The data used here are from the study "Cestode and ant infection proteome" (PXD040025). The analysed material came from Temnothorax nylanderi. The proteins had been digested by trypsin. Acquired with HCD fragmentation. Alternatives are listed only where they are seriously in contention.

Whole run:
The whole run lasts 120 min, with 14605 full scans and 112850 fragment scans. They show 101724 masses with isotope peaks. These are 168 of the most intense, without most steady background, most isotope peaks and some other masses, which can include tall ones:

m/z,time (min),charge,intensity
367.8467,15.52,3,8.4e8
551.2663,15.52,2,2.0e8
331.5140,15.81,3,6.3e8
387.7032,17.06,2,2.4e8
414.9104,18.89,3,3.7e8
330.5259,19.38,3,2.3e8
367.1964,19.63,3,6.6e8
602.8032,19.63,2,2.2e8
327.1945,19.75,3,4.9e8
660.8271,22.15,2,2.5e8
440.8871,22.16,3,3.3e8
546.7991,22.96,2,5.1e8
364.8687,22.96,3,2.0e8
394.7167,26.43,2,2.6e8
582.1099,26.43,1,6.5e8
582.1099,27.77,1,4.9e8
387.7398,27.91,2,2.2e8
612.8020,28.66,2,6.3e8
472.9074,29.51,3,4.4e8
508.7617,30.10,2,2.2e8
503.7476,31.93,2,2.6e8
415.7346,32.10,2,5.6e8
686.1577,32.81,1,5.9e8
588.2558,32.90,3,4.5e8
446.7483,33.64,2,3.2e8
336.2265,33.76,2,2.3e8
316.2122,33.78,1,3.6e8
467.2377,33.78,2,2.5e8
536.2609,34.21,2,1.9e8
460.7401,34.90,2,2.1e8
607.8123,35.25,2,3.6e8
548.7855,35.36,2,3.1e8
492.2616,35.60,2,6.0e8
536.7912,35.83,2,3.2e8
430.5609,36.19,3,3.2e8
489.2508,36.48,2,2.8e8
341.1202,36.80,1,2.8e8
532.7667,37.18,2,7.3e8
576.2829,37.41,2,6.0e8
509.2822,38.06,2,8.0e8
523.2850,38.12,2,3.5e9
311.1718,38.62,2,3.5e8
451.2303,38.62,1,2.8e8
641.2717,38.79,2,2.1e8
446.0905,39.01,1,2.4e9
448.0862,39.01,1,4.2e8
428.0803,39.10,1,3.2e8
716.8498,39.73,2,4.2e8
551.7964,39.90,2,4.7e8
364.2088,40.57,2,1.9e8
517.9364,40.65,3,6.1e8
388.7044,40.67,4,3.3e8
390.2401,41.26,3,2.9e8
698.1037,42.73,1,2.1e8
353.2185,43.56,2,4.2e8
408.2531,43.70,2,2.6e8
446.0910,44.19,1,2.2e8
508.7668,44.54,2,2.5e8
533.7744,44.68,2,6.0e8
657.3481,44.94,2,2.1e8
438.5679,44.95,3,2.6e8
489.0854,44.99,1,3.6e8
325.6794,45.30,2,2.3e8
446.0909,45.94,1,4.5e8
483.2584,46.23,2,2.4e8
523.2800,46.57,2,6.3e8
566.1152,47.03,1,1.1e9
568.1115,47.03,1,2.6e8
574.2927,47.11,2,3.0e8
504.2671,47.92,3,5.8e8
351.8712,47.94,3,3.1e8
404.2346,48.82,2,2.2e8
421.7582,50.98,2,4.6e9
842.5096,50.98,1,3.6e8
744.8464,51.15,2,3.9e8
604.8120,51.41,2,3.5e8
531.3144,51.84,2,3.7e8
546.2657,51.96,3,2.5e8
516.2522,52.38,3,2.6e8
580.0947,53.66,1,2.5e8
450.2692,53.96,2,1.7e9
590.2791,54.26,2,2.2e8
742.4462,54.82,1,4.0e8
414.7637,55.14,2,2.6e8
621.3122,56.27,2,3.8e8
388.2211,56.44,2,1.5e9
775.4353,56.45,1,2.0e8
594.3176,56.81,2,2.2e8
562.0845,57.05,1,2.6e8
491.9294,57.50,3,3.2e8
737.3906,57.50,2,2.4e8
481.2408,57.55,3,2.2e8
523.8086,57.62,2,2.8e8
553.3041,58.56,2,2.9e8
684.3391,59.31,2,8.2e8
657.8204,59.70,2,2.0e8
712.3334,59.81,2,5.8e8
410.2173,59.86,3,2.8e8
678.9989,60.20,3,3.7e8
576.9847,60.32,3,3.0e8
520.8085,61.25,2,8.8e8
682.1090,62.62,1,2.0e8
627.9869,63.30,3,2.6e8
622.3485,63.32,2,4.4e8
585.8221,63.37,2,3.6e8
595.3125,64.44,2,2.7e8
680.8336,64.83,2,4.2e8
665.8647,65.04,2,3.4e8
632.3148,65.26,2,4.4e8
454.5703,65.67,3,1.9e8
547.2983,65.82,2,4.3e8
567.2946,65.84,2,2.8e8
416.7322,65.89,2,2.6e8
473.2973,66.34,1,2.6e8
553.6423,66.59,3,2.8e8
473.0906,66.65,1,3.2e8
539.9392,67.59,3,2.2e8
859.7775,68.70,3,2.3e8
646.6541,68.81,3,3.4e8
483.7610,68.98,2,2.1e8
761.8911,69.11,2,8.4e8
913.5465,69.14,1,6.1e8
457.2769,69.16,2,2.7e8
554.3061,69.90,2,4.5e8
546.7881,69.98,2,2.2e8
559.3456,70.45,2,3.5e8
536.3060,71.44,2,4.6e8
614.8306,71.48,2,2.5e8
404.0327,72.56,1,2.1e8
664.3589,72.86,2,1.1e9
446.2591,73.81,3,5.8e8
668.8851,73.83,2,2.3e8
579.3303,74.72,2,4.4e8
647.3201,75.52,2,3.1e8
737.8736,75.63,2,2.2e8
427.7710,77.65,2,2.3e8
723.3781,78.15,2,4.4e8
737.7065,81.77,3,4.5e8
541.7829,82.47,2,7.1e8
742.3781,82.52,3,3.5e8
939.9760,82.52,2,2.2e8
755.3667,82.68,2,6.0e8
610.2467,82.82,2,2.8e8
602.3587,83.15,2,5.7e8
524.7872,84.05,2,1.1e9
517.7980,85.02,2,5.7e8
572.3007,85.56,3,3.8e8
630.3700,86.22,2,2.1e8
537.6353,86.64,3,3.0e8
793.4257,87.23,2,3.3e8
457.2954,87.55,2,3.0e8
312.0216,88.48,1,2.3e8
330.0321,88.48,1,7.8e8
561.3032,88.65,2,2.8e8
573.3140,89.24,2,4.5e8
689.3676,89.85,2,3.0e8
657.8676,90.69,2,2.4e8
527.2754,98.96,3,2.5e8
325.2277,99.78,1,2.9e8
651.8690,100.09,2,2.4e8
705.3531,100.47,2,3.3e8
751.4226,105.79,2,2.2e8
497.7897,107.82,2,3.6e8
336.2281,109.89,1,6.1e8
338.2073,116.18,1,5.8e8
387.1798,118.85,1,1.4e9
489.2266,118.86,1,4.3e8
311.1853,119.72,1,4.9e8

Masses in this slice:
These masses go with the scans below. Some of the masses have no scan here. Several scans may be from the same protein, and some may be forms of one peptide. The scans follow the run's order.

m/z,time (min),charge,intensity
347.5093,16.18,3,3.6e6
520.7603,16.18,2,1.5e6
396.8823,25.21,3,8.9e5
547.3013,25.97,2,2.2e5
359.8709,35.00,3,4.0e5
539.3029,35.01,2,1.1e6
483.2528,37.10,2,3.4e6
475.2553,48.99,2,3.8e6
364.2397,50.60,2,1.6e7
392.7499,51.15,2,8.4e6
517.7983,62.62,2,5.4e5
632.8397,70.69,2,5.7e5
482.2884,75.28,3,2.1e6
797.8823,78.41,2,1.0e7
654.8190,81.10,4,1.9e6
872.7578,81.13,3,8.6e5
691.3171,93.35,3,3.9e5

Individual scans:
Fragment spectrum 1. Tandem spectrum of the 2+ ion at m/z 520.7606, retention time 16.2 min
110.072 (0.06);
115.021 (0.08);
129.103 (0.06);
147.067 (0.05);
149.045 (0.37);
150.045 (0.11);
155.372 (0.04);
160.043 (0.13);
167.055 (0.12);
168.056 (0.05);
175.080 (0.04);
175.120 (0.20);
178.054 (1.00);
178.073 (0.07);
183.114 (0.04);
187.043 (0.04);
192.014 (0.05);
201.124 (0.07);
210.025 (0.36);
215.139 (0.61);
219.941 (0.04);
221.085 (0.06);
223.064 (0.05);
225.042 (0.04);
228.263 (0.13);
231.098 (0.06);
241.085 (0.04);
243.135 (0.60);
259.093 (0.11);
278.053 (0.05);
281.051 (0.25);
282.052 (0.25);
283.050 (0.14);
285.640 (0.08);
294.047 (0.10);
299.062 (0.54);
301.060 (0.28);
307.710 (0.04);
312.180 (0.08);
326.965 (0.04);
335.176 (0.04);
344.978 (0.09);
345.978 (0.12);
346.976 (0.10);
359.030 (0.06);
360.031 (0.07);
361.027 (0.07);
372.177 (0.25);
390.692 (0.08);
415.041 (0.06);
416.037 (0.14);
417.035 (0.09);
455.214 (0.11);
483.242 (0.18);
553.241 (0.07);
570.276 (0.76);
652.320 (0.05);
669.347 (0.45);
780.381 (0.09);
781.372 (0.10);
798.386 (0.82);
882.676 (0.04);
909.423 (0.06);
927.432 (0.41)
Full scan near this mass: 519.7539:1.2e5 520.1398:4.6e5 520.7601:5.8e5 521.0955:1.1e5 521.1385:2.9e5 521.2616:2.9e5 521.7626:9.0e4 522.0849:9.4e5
Proposed peptide: IEEVSGNHR
Certainty: 99%
From: Fatty acid synthase (LOC112456262, A0A6J1PYK4, Temnothorax curvispinosus)
Peak identities:
110.072  H immonium
175.120  y1
215.139  a2
231.098  int EE-CO
241.085  int EE-H2O
243.135  b2
259.093  int EE
285.640  y5^2
312.180  y2
335.176  y6^2
372.177  b3
390.692  y7-H2O^2
455.214  y8-H2O^2
483.242  y4
570.276  y5
652.320  y6-NH3
669.347  y6
780.381  y7-H2O
798.386  y7
909.423  y8-H2O
927.432  y8

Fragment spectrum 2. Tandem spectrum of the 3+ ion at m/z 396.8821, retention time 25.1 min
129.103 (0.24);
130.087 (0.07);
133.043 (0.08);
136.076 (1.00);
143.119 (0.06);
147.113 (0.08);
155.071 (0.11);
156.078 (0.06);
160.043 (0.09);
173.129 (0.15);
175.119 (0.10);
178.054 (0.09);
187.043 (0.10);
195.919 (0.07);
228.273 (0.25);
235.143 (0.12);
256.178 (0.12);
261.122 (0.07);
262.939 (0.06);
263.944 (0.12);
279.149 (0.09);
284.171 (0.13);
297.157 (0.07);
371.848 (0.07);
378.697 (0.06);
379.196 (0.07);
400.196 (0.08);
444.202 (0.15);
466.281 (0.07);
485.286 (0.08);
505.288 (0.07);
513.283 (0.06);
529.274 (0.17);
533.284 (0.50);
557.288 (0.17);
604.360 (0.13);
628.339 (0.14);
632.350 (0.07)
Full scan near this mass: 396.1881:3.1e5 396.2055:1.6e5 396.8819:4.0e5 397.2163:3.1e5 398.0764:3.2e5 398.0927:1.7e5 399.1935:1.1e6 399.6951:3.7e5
Proposed peptide: RVYGGVLC[+57.0215]HK
Certainty: 99%
From: Large ribosomal subunit protein eL34 (LOC112465556, A0A6J1R1N9, Temnothorax curvispinosus)
Peak identities:
129.103  y1-H2O
130.087  y1-NH3
133.043  C(cam) immonium
136.076  Y immonium
147.113  y1
256.178  b2
279.149  y4^2
284.171  y2
444.202  y3
505.288  a5
533.284  b5
557.288  y4
604.360  a6
632.350  b6

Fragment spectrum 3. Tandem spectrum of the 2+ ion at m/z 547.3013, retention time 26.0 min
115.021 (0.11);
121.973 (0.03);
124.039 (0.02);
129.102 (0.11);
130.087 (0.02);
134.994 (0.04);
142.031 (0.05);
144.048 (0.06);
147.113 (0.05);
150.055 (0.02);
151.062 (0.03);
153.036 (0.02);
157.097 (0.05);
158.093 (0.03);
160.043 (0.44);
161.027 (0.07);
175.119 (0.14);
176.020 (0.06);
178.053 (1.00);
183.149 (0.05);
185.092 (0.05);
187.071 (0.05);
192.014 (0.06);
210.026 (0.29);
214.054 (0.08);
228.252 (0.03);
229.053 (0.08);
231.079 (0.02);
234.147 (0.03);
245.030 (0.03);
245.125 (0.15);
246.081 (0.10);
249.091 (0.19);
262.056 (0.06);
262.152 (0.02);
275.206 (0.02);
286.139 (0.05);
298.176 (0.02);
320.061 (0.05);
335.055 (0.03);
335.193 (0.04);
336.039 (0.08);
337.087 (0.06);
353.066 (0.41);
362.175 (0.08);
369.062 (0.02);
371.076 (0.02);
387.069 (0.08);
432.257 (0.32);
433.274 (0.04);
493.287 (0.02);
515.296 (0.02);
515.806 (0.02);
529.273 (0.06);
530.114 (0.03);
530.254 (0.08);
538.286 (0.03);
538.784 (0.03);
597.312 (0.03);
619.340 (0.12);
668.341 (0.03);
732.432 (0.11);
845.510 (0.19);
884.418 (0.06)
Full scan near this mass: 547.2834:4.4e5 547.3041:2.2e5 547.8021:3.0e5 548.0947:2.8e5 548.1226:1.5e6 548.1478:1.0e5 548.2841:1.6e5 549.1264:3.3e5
Proposed peptide: TM[+15.9949]LLGESAKK
Certainty: 99%
From: Fatty acid synthase (LOC112456262, A0A6J1PYK4, Temnothorax curvispinosus)
Peak identities:
129.102  y1-H2O
130.087  y1-NH3
147.113  y1
185.092  b2-CH4SO
231.079  b2-H2O
249.091  b2
275.206  y2
298.176  b3-CH4SO
362.175  b3
433.274  y4
538.784  p-NH3^2
619.340  y6
732.432  y7
845.510  y8

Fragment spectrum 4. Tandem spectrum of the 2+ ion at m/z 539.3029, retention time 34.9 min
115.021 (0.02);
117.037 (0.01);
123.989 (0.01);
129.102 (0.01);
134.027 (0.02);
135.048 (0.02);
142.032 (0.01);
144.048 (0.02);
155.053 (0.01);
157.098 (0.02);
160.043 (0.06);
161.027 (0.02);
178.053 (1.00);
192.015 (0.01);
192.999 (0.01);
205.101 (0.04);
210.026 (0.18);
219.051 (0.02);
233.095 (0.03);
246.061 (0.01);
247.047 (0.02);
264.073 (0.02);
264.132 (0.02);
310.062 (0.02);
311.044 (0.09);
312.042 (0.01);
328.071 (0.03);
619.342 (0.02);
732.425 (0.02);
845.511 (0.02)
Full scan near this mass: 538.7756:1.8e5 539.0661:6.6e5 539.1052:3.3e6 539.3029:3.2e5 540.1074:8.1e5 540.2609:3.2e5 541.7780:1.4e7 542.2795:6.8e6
Compared with scan 3, this peptide measures about 16.00 Da lighter. Shared peaks include that scan's y6, y7 and y8. Shifted by that mass: that scan's b2 to 233.095.
Proposed peptide: TMLLGESAKK
Certainty: 90%
From: Fatty acid synthase (LOC112456262, A0A6J1PYK4, Temnothorax curvispinosus)
Peak identities:
129.102  y1-H2O
205.101  a2
233.095  b2
619.342  y6
732.425  y7
845.511  y8

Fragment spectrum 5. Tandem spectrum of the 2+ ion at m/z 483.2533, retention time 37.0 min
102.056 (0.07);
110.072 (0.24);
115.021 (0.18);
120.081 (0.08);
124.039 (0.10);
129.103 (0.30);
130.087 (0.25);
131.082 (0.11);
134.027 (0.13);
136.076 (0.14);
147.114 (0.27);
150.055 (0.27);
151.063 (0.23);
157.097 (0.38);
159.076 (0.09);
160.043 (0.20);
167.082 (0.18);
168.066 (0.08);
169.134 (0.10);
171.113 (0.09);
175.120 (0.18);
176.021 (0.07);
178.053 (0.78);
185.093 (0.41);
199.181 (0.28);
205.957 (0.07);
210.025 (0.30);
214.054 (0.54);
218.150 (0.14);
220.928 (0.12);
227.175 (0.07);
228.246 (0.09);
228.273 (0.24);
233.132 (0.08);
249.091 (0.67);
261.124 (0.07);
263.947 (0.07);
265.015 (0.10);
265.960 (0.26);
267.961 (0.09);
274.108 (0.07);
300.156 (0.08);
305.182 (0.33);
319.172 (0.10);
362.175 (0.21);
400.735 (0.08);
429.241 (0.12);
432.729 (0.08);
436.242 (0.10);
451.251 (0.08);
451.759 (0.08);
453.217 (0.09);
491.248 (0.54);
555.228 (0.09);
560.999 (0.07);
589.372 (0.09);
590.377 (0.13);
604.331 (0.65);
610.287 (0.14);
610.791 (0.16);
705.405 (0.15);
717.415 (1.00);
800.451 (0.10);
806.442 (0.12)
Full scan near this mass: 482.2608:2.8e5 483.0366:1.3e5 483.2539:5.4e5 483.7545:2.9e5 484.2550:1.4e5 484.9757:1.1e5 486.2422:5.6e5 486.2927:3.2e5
Compared with scan 3, this peptide measures about 128.10 Da lighter. The peaks in common include scan 3's b2, b3 and y1. Moved by the same mass: scan 3's y4 to 305.182 (y3 here), y6 to 491.248 (y5 here), y7 to 604.331 (y6 here), y8 to 717.415 (y7 here).
Proposed peptide: TM[+15.9949]LLGESAK
Certainty: 99%
From: Fatty acid synthase (LOC112456262, A0A6J1PYK4, Temnothorax curvispinosus)
Peak identities:
102.056  E immonium
129.103  y1-H2O
130.087  y1-NH3
147.114  y1
185.093  b2-CH4SO
218.150  y2
249.091  b2
300.156  int LGE
305.182  y3
362.175  b3
432.729  y8^2
451.251  p-CH4SO^2
491.248  y5
604.331  y6
717.415  y7
800.451  y8-CH4SO

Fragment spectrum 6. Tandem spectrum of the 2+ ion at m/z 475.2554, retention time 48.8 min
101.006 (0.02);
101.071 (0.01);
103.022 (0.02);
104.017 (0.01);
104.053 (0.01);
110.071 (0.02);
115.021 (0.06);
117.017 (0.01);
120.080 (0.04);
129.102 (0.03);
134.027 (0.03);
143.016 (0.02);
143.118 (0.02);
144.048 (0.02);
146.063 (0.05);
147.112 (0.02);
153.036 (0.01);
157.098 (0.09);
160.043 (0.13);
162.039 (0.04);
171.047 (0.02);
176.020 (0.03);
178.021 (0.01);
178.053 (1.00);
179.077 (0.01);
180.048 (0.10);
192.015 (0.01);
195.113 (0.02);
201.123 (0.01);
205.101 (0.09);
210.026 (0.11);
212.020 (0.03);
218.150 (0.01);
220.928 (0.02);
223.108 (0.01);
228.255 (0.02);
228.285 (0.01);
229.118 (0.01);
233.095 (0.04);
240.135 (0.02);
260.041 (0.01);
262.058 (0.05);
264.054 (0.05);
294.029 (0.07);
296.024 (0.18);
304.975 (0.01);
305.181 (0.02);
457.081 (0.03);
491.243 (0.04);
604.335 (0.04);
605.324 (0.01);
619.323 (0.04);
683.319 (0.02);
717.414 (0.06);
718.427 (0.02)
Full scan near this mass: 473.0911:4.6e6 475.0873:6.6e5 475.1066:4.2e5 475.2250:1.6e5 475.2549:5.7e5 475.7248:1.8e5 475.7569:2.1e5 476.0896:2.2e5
Compared with scan 5, the neutral mass is about 16.00 Da lighter. Shared peaks include scan 5's y1, y2, y3, y5, y6 and y7. Shifted by that mass: scan 5's b2 to 233.095.
Proposed peptide: TMLLGESAK
Certainty: 90%
From: Fatty acid synthase (LOC112456262, A0A6J1PYK4, Temnothorax curvispinosus)
Peak identities:
104.053  M immonium
129.102  y1-H2O
147.112  y1
201.123  y2-NH3
205.101  a2
218.150  y2
233.095  b2
305.181  y3
491.243  y5
604.335  y6
717.414  y7

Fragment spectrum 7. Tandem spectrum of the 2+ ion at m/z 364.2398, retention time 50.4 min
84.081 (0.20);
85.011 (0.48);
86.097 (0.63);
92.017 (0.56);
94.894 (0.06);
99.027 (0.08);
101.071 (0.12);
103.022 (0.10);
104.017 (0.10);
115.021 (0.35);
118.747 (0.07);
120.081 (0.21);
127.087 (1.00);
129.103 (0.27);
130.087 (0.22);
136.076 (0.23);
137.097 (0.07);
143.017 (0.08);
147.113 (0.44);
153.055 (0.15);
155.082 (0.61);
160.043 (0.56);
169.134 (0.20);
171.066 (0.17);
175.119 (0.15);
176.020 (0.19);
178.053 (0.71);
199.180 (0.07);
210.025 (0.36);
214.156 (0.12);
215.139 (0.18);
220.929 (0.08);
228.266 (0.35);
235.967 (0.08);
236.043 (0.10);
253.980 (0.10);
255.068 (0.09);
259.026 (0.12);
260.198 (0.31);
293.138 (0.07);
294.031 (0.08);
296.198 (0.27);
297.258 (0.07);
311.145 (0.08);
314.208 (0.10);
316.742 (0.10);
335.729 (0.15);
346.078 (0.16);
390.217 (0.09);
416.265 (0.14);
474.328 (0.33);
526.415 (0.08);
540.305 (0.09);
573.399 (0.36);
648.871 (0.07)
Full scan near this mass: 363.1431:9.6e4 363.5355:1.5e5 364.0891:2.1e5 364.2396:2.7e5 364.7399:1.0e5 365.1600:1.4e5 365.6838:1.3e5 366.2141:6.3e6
Proposed peptide: GPVTLIK
Certainty: 80%
From: Fatty acid synthase (LOC112456262, A0A6J1PYK4, Temnothorax curvispinosus), if the peptide is right
Peak identities:
84.081  K-NH3 immonium
86.097  L/I immonium
127.087  a2
129.103  y1-H2O
130.087  y1-NH3
147.113  y1
155.082  b2
260.198  y2
296.198  int VTL-H2O
314.208  int VTL
335.729  y6^2
474.328  y4
573.399  y5

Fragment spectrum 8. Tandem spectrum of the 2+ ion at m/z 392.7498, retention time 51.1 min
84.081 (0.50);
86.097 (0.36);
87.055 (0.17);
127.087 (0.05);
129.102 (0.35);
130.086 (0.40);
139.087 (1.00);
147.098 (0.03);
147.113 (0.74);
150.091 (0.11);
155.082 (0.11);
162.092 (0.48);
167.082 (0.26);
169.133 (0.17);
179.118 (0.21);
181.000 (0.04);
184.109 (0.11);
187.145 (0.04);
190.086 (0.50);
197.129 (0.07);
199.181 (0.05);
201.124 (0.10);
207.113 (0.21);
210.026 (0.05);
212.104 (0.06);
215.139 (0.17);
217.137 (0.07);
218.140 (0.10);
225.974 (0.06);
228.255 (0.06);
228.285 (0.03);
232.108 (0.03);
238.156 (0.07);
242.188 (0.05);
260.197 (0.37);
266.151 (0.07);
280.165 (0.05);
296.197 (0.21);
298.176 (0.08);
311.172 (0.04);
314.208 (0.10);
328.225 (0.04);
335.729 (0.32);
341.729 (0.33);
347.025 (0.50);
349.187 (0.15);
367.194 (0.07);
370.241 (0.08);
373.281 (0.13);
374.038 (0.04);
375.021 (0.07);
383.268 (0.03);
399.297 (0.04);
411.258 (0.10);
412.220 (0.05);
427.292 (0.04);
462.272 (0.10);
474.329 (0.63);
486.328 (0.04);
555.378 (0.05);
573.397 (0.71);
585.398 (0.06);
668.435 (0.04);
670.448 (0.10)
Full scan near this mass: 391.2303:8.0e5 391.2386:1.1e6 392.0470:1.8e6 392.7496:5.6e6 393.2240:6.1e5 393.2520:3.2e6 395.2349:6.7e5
Proposed peptide: [+57.0215]-GPVTLIK
Certainty: 85%
From: Fatty acid synthase (LOC112456262, A0A6J1PYK4, Temnothorax curvispinosus)
Peak identities:
84.081  K-NH3 immonium
86.097  L/I immonium
87.055  a1
129.102  y1-H2O
130.086  y1-NH3
147.113  y1
184.109  a2
212.104  b2
242.188  y2-H2O
260.197  y2
280.165  int PVT-H2O
296.197  int VTL-H2O
298.176  int PVT
311.172  b3
314.208  int VTL
328.225  int TLI
335.729  y6^2
373.281  y3
411.258  int PVTL
412.220  b4
427.292  int VTLI
474.329  y4
573.397  y5
670.448  y6

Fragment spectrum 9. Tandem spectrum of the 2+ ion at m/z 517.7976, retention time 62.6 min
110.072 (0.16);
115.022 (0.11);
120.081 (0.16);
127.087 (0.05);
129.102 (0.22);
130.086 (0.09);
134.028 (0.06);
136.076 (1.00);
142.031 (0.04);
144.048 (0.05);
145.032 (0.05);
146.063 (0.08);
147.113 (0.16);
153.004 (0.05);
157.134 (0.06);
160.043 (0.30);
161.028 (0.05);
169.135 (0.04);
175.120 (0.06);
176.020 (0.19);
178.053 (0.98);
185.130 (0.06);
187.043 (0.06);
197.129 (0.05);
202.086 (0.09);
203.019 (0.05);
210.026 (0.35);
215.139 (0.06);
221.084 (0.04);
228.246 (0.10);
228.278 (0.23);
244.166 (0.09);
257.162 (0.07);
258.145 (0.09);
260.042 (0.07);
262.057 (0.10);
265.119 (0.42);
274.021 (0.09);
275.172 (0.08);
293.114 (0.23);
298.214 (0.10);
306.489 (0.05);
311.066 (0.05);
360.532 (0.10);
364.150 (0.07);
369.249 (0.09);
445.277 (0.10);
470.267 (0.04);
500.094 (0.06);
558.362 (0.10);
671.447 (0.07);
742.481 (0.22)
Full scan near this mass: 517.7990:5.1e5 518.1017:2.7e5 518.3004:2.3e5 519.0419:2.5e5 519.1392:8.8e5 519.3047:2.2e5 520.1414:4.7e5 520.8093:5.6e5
Proposed peptide: YEALLAVQK
Certainty: 99%
From: V-type proton ATPase subunit H isoform X1 (LOC112455309, A0A6J1PSS2, Temnothorax curvispinosus)
Peak identities:
129.102  y1-H2O
130.086  y1-NH3
136.076  Y immonium
147.113  y1
257.162  y2-H2O
258.145  y2-NH3
265.119  a2
275.172  y2
293.114  b2
298.214  int ALL
364.150  b3
369.249  int ALLA
445.277  y4
558.362  y5
671.447  y6
742.481  y7

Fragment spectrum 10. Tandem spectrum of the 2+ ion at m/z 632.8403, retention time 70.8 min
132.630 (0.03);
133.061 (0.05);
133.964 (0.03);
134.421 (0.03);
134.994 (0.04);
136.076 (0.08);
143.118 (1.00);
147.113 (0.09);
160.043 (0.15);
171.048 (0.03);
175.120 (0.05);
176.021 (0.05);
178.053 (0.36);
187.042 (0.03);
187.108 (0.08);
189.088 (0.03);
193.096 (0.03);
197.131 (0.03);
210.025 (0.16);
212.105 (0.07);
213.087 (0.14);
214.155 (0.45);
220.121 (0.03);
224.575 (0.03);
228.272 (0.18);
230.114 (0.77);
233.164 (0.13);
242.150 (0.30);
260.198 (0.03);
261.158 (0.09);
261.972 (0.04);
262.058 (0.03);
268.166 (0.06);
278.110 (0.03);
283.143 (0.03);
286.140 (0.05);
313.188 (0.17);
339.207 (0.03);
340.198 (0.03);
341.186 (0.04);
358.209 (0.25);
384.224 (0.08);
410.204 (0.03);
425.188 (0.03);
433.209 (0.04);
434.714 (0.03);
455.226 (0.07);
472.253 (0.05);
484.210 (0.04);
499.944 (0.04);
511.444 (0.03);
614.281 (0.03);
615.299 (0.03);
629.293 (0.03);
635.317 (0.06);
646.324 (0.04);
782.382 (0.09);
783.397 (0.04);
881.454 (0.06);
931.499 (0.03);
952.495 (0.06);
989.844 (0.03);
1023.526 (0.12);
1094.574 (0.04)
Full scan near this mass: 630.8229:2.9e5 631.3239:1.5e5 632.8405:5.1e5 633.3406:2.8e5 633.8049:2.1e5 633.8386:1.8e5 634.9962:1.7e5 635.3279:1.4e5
Proposed peptide: [+57.0215]-LAAAVFYNPNK
Certainty: 90%
From: Fatty acid synthase (LOC112456262, A0A6J1PYK4, Temnothorax curvispinosus)
Peak identities:
136.076  Y immonium
143.118  a1
147.113  y1
212.105  int NP
214.155  a2
242.150  b2
261.158  y2
313.188  b3
340.198  y3-H2O
341.186  y3-NH3
358.209  y3
384.224  b4
455.226  y4-NH3
472.253  y4
635.317  y5
782.382  y6
881.454  y7
952.495  y8
1023.526  y9
1094.574  y10

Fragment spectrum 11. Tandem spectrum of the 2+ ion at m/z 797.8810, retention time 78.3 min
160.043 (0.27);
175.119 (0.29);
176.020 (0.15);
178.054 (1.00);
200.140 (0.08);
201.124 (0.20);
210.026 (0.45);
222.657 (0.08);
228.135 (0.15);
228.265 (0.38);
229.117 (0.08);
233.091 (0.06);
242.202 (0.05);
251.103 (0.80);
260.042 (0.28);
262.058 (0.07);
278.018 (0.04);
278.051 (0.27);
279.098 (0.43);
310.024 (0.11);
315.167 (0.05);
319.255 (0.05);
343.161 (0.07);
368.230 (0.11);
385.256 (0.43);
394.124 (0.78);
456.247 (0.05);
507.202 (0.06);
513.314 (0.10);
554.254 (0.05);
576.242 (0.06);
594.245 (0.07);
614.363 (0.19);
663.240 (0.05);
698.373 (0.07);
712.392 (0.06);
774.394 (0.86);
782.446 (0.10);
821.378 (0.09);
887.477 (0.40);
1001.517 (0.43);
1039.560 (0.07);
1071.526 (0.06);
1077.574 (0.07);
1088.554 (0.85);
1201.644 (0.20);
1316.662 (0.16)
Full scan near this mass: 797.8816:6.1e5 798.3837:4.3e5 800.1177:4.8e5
Proposed peptide: DYDLSNIC[+57.0215]TQPIR
Certainty: 99%
From: Fatty acid synthase (LOC112456262, A0A6J1PYK4, Temnothorax curvispinosus)
Peak identities:
175.119  y1
200.140  int NI-CO
201.124  int LS
228.135  int NI
229.117  int DL
251.103  a2
279.098  b2
315.167  int LSN
368.230  y3-NH3
385.256  y3
394.124  b3
513.314  y4
594.245  b5
614.363  y5
774.394  y6
887.477  y7
1001.517  y8
1071.526  y9-NH3
1088.554  y9
1201.644  y10
1316.662  y11

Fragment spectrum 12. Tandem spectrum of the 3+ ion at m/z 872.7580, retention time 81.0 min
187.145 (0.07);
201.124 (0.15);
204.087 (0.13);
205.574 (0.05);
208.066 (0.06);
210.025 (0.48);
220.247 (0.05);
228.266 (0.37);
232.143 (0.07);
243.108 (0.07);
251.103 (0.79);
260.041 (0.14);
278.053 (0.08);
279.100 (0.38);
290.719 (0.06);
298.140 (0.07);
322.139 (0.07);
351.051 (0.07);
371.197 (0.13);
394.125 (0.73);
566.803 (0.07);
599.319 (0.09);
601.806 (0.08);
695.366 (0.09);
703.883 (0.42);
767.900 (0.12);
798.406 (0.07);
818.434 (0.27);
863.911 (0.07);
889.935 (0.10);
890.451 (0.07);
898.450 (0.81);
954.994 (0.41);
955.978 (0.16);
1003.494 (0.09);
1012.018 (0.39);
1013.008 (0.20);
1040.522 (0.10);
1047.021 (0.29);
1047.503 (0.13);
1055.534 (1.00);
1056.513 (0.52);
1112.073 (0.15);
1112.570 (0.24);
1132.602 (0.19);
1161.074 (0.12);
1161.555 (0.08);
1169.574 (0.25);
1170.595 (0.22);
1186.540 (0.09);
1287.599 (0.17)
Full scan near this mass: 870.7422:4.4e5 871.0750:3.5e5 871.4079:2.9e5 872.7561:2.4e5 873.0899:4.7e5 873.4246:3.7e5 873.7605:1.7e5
Proposed peptide: DYDLSNIC[+57.0215]TQPIRIEEVSGNHR
Certainty: 90%
From: Fatty acid synthase (LOC112456262, A0A6J1PYK4, Temnothorax curvispinosus)
Peak identities:
201.124  int LS
251.103  a2
279.100  b2
394.125  b3
695.366  y12-NH3^2
703.883  y12^2
818.434  y14^2
889.935  y15-NH3^2
898.450  y15^2
954.994  y16^2
1003.494  y17-NH3^2
1012.018  y17^2
1040.522  y9
1047.021  y18-NH3^2
1055.534  y18^2
1112.073  y19^2
1112.570  y19^2+i
1161.074  y20-NH3^2
1169.574  y20^2

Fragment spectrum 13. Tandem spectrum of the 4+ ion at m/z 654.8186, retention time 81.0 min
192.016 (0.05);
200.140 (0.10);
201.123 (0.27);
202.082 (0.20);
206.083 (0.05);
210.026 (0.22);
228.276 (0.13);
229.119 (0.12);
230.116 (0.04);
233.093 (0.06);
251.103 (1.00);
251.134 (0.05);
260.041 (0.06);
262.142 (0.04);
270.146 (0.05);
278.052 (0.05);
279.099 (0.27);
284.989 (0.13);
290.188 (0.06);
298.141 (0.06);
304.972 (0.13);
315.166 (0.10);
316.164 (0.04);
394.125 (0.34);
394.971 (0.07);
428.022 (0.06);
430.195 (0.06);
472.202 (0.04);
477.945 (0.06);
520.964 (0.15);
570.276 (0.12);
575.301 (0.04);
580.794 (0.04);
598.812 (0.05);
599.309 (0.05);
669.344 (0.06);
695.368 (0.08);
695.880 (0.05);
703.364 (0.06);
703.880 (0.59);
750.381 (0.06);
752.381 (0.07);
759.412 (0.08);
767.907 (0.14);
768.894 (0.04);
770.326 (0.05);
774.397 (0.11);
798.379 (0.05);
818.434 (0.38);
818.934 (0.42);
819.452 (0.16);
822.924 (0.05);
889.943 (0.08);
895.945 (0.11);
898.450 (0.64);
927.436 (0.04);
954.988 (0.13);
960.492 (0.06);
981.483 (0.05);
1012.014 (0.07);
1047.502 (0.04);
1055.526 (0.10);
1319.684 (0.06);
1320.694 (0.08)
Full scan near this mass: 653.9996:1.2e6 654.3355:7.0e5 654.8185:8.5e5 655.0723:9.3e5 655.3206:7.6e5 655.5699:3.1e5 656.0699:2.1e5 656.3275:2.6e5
The same neutral mass as scan 12, in a different charge state and at about the same time. Recurring here: that scan's b2, b3, y12^2, y14^2, y15^2, y16^2, y17^2 and y18^2.
Proposed peptide: DYDLSNIC[+57.0215]TQPIRIEEVSGNHR
Certainty: 99%
From: Fatty acid synthase (LOC112456262, A0A6J1PYK4, Temnothorax curvispinosus)
Peak identities:
201.123  int LS
202.082  int SN
229.119  int DL
230.116  int TQ
251.103  a2
279.099  b2
315.166  int LSN
394.125  b3
430.195  int DLSN
570.276  y5
598.812  y10^2
599.309  y10^2+i
669.344  y6
695.368  y12-NH3^2
703.880  y12^2
767.907  y13^2
798.379  y7
818.434  y14^2
818.934  y14^2+i
889.943  y15-NH3^2
898.450  y15^2
927.436  y8
954.988  y16^2
1012.014  y17^2
1055.526  y18^2

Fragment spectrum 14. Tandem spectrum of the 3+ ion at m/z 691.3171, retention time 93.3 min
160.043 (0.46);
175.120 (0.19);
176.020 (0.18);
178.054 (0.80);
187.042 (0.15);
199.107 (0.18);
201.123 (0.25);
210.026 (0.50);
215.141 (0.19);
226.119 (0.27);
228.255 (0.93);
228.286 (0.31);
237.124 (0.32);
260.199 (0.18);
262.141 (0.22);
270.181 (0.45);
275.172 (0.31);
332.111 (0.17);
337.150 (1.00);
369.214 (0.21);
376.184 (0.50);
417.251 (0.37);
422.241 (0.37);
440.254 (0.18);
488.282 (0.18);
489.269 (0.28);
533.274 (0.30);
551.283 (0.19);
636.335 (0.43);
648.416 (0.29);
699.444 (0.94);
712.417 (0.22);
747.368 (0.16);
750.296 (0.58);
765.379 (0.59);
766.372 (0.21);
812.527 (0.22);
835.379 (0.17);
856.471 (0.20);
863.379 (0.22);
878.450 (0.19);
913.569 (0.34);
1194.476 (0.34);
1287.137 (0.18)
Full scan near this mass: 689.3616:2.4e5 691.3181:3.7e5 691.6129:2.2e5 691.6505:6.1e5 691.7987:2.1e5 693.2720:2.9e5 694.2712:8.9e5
Proposed peptide: KFDDEDITDDIEFLNDK
Certainty: 99%
From: V-type proton ATPase subunit H isoform X1 (LOC112455309, A0A6J1PSS2, Temnothorax curvispinosus)
Peak identities:
262.141  y2
332.111  int TDD
376.184  y3
489.269  y4
636.335  y5
747.368  y6-H2O
750.296  b6
765.379  y6
835.379  a7
863.379  b7
1194.476  b10

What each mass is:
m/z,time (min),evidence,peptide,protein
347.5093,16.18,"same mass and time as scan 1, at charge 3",IEEVSGNHR,Fatty acid synthase (A0A6J1PYK4)
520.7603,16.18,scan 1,IEEVSGNHR,Fatty acid synthase (A0A6J1PYK4)
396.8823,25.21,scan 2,RVYGGVLC[+57.0215]HK,Large ribosomal subunit protein eL34 (A0A6J1R1N9)
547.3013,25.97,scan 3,TM[+15.9949]LLGESAKK,Fatty acid synthase (A0A6J1PYK4)
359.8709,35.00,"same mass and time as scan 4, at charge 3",TMLLGESAKK,Fatty acid synthase (A0A6J1PYK4)
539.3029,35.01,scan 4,TMLLGESAKK,Fatty acid synthase (A0A6J1PYK4)
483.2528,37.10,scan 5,TM[+15.9949]LLGESAK,Fatty acid synthase (A0A6J1PYK4)
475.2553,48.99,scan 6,TMLLGESAK,Fatty acid synthase (A0A6J1PYK4)
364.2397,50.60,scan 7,GPVTLIK (uncertain),"Fatty acid synthase (A0A6J1PYK4), if the peptide is right"
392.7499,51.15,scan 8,[+57.0215]-GPVTLIK,Fatty acid synthase (A0A6J1PYK4)
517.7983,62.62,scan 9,YEALLAVQK,V-type proton ATPase subunit H isoform X1 (A0A6J1PSS2)
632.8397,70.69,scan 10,[+57.0215]-LAAAVFYNPNK,Fatty acid synthase (A0A6J1PYK4)
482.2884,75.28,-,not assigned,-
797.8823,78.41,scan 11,DYDLSNIC[+57.0215]TQPIR,Fatty acid synthase (A0A6J1PYK4)
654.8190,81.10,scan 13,DYDLSNIC[+57.0215]TQPIRIEEVSGNHR,Fatty acid synthase (A0A6J1PYK4)
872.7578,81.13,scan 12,DYDLSNIC[+57.0215]TQPIRIEEVSGNHR,Fatty acid synthase (A0A6J1PYK4)
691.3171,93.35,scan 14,KFDDEDITDDIEFLNDK,V-type proton ATPase subunit H isoform X1 (A0A6J1PSS2)

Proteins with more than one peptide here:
- Scans 1, 3, 4, 5, 6, 8, 10, 11, 12 and 13: 7 peptides of Fatty acid synthase (LOC112456262, A0A6J1PYK4, Temnothorax curvispinosus). These scans cover residues 2345-2355, 2359-2365 and 2376-2407 of its 2414 residues. Scan 7 may belong here too.
- Scans 9 and 14: 2 peptides of V-type proton ATPase subunit H isoform X1 (LOC112455309, A0A6J1PSS2, Temnothorax curvispinosus). These scans cover residues 353-369 and 478-486 of its 522 residues.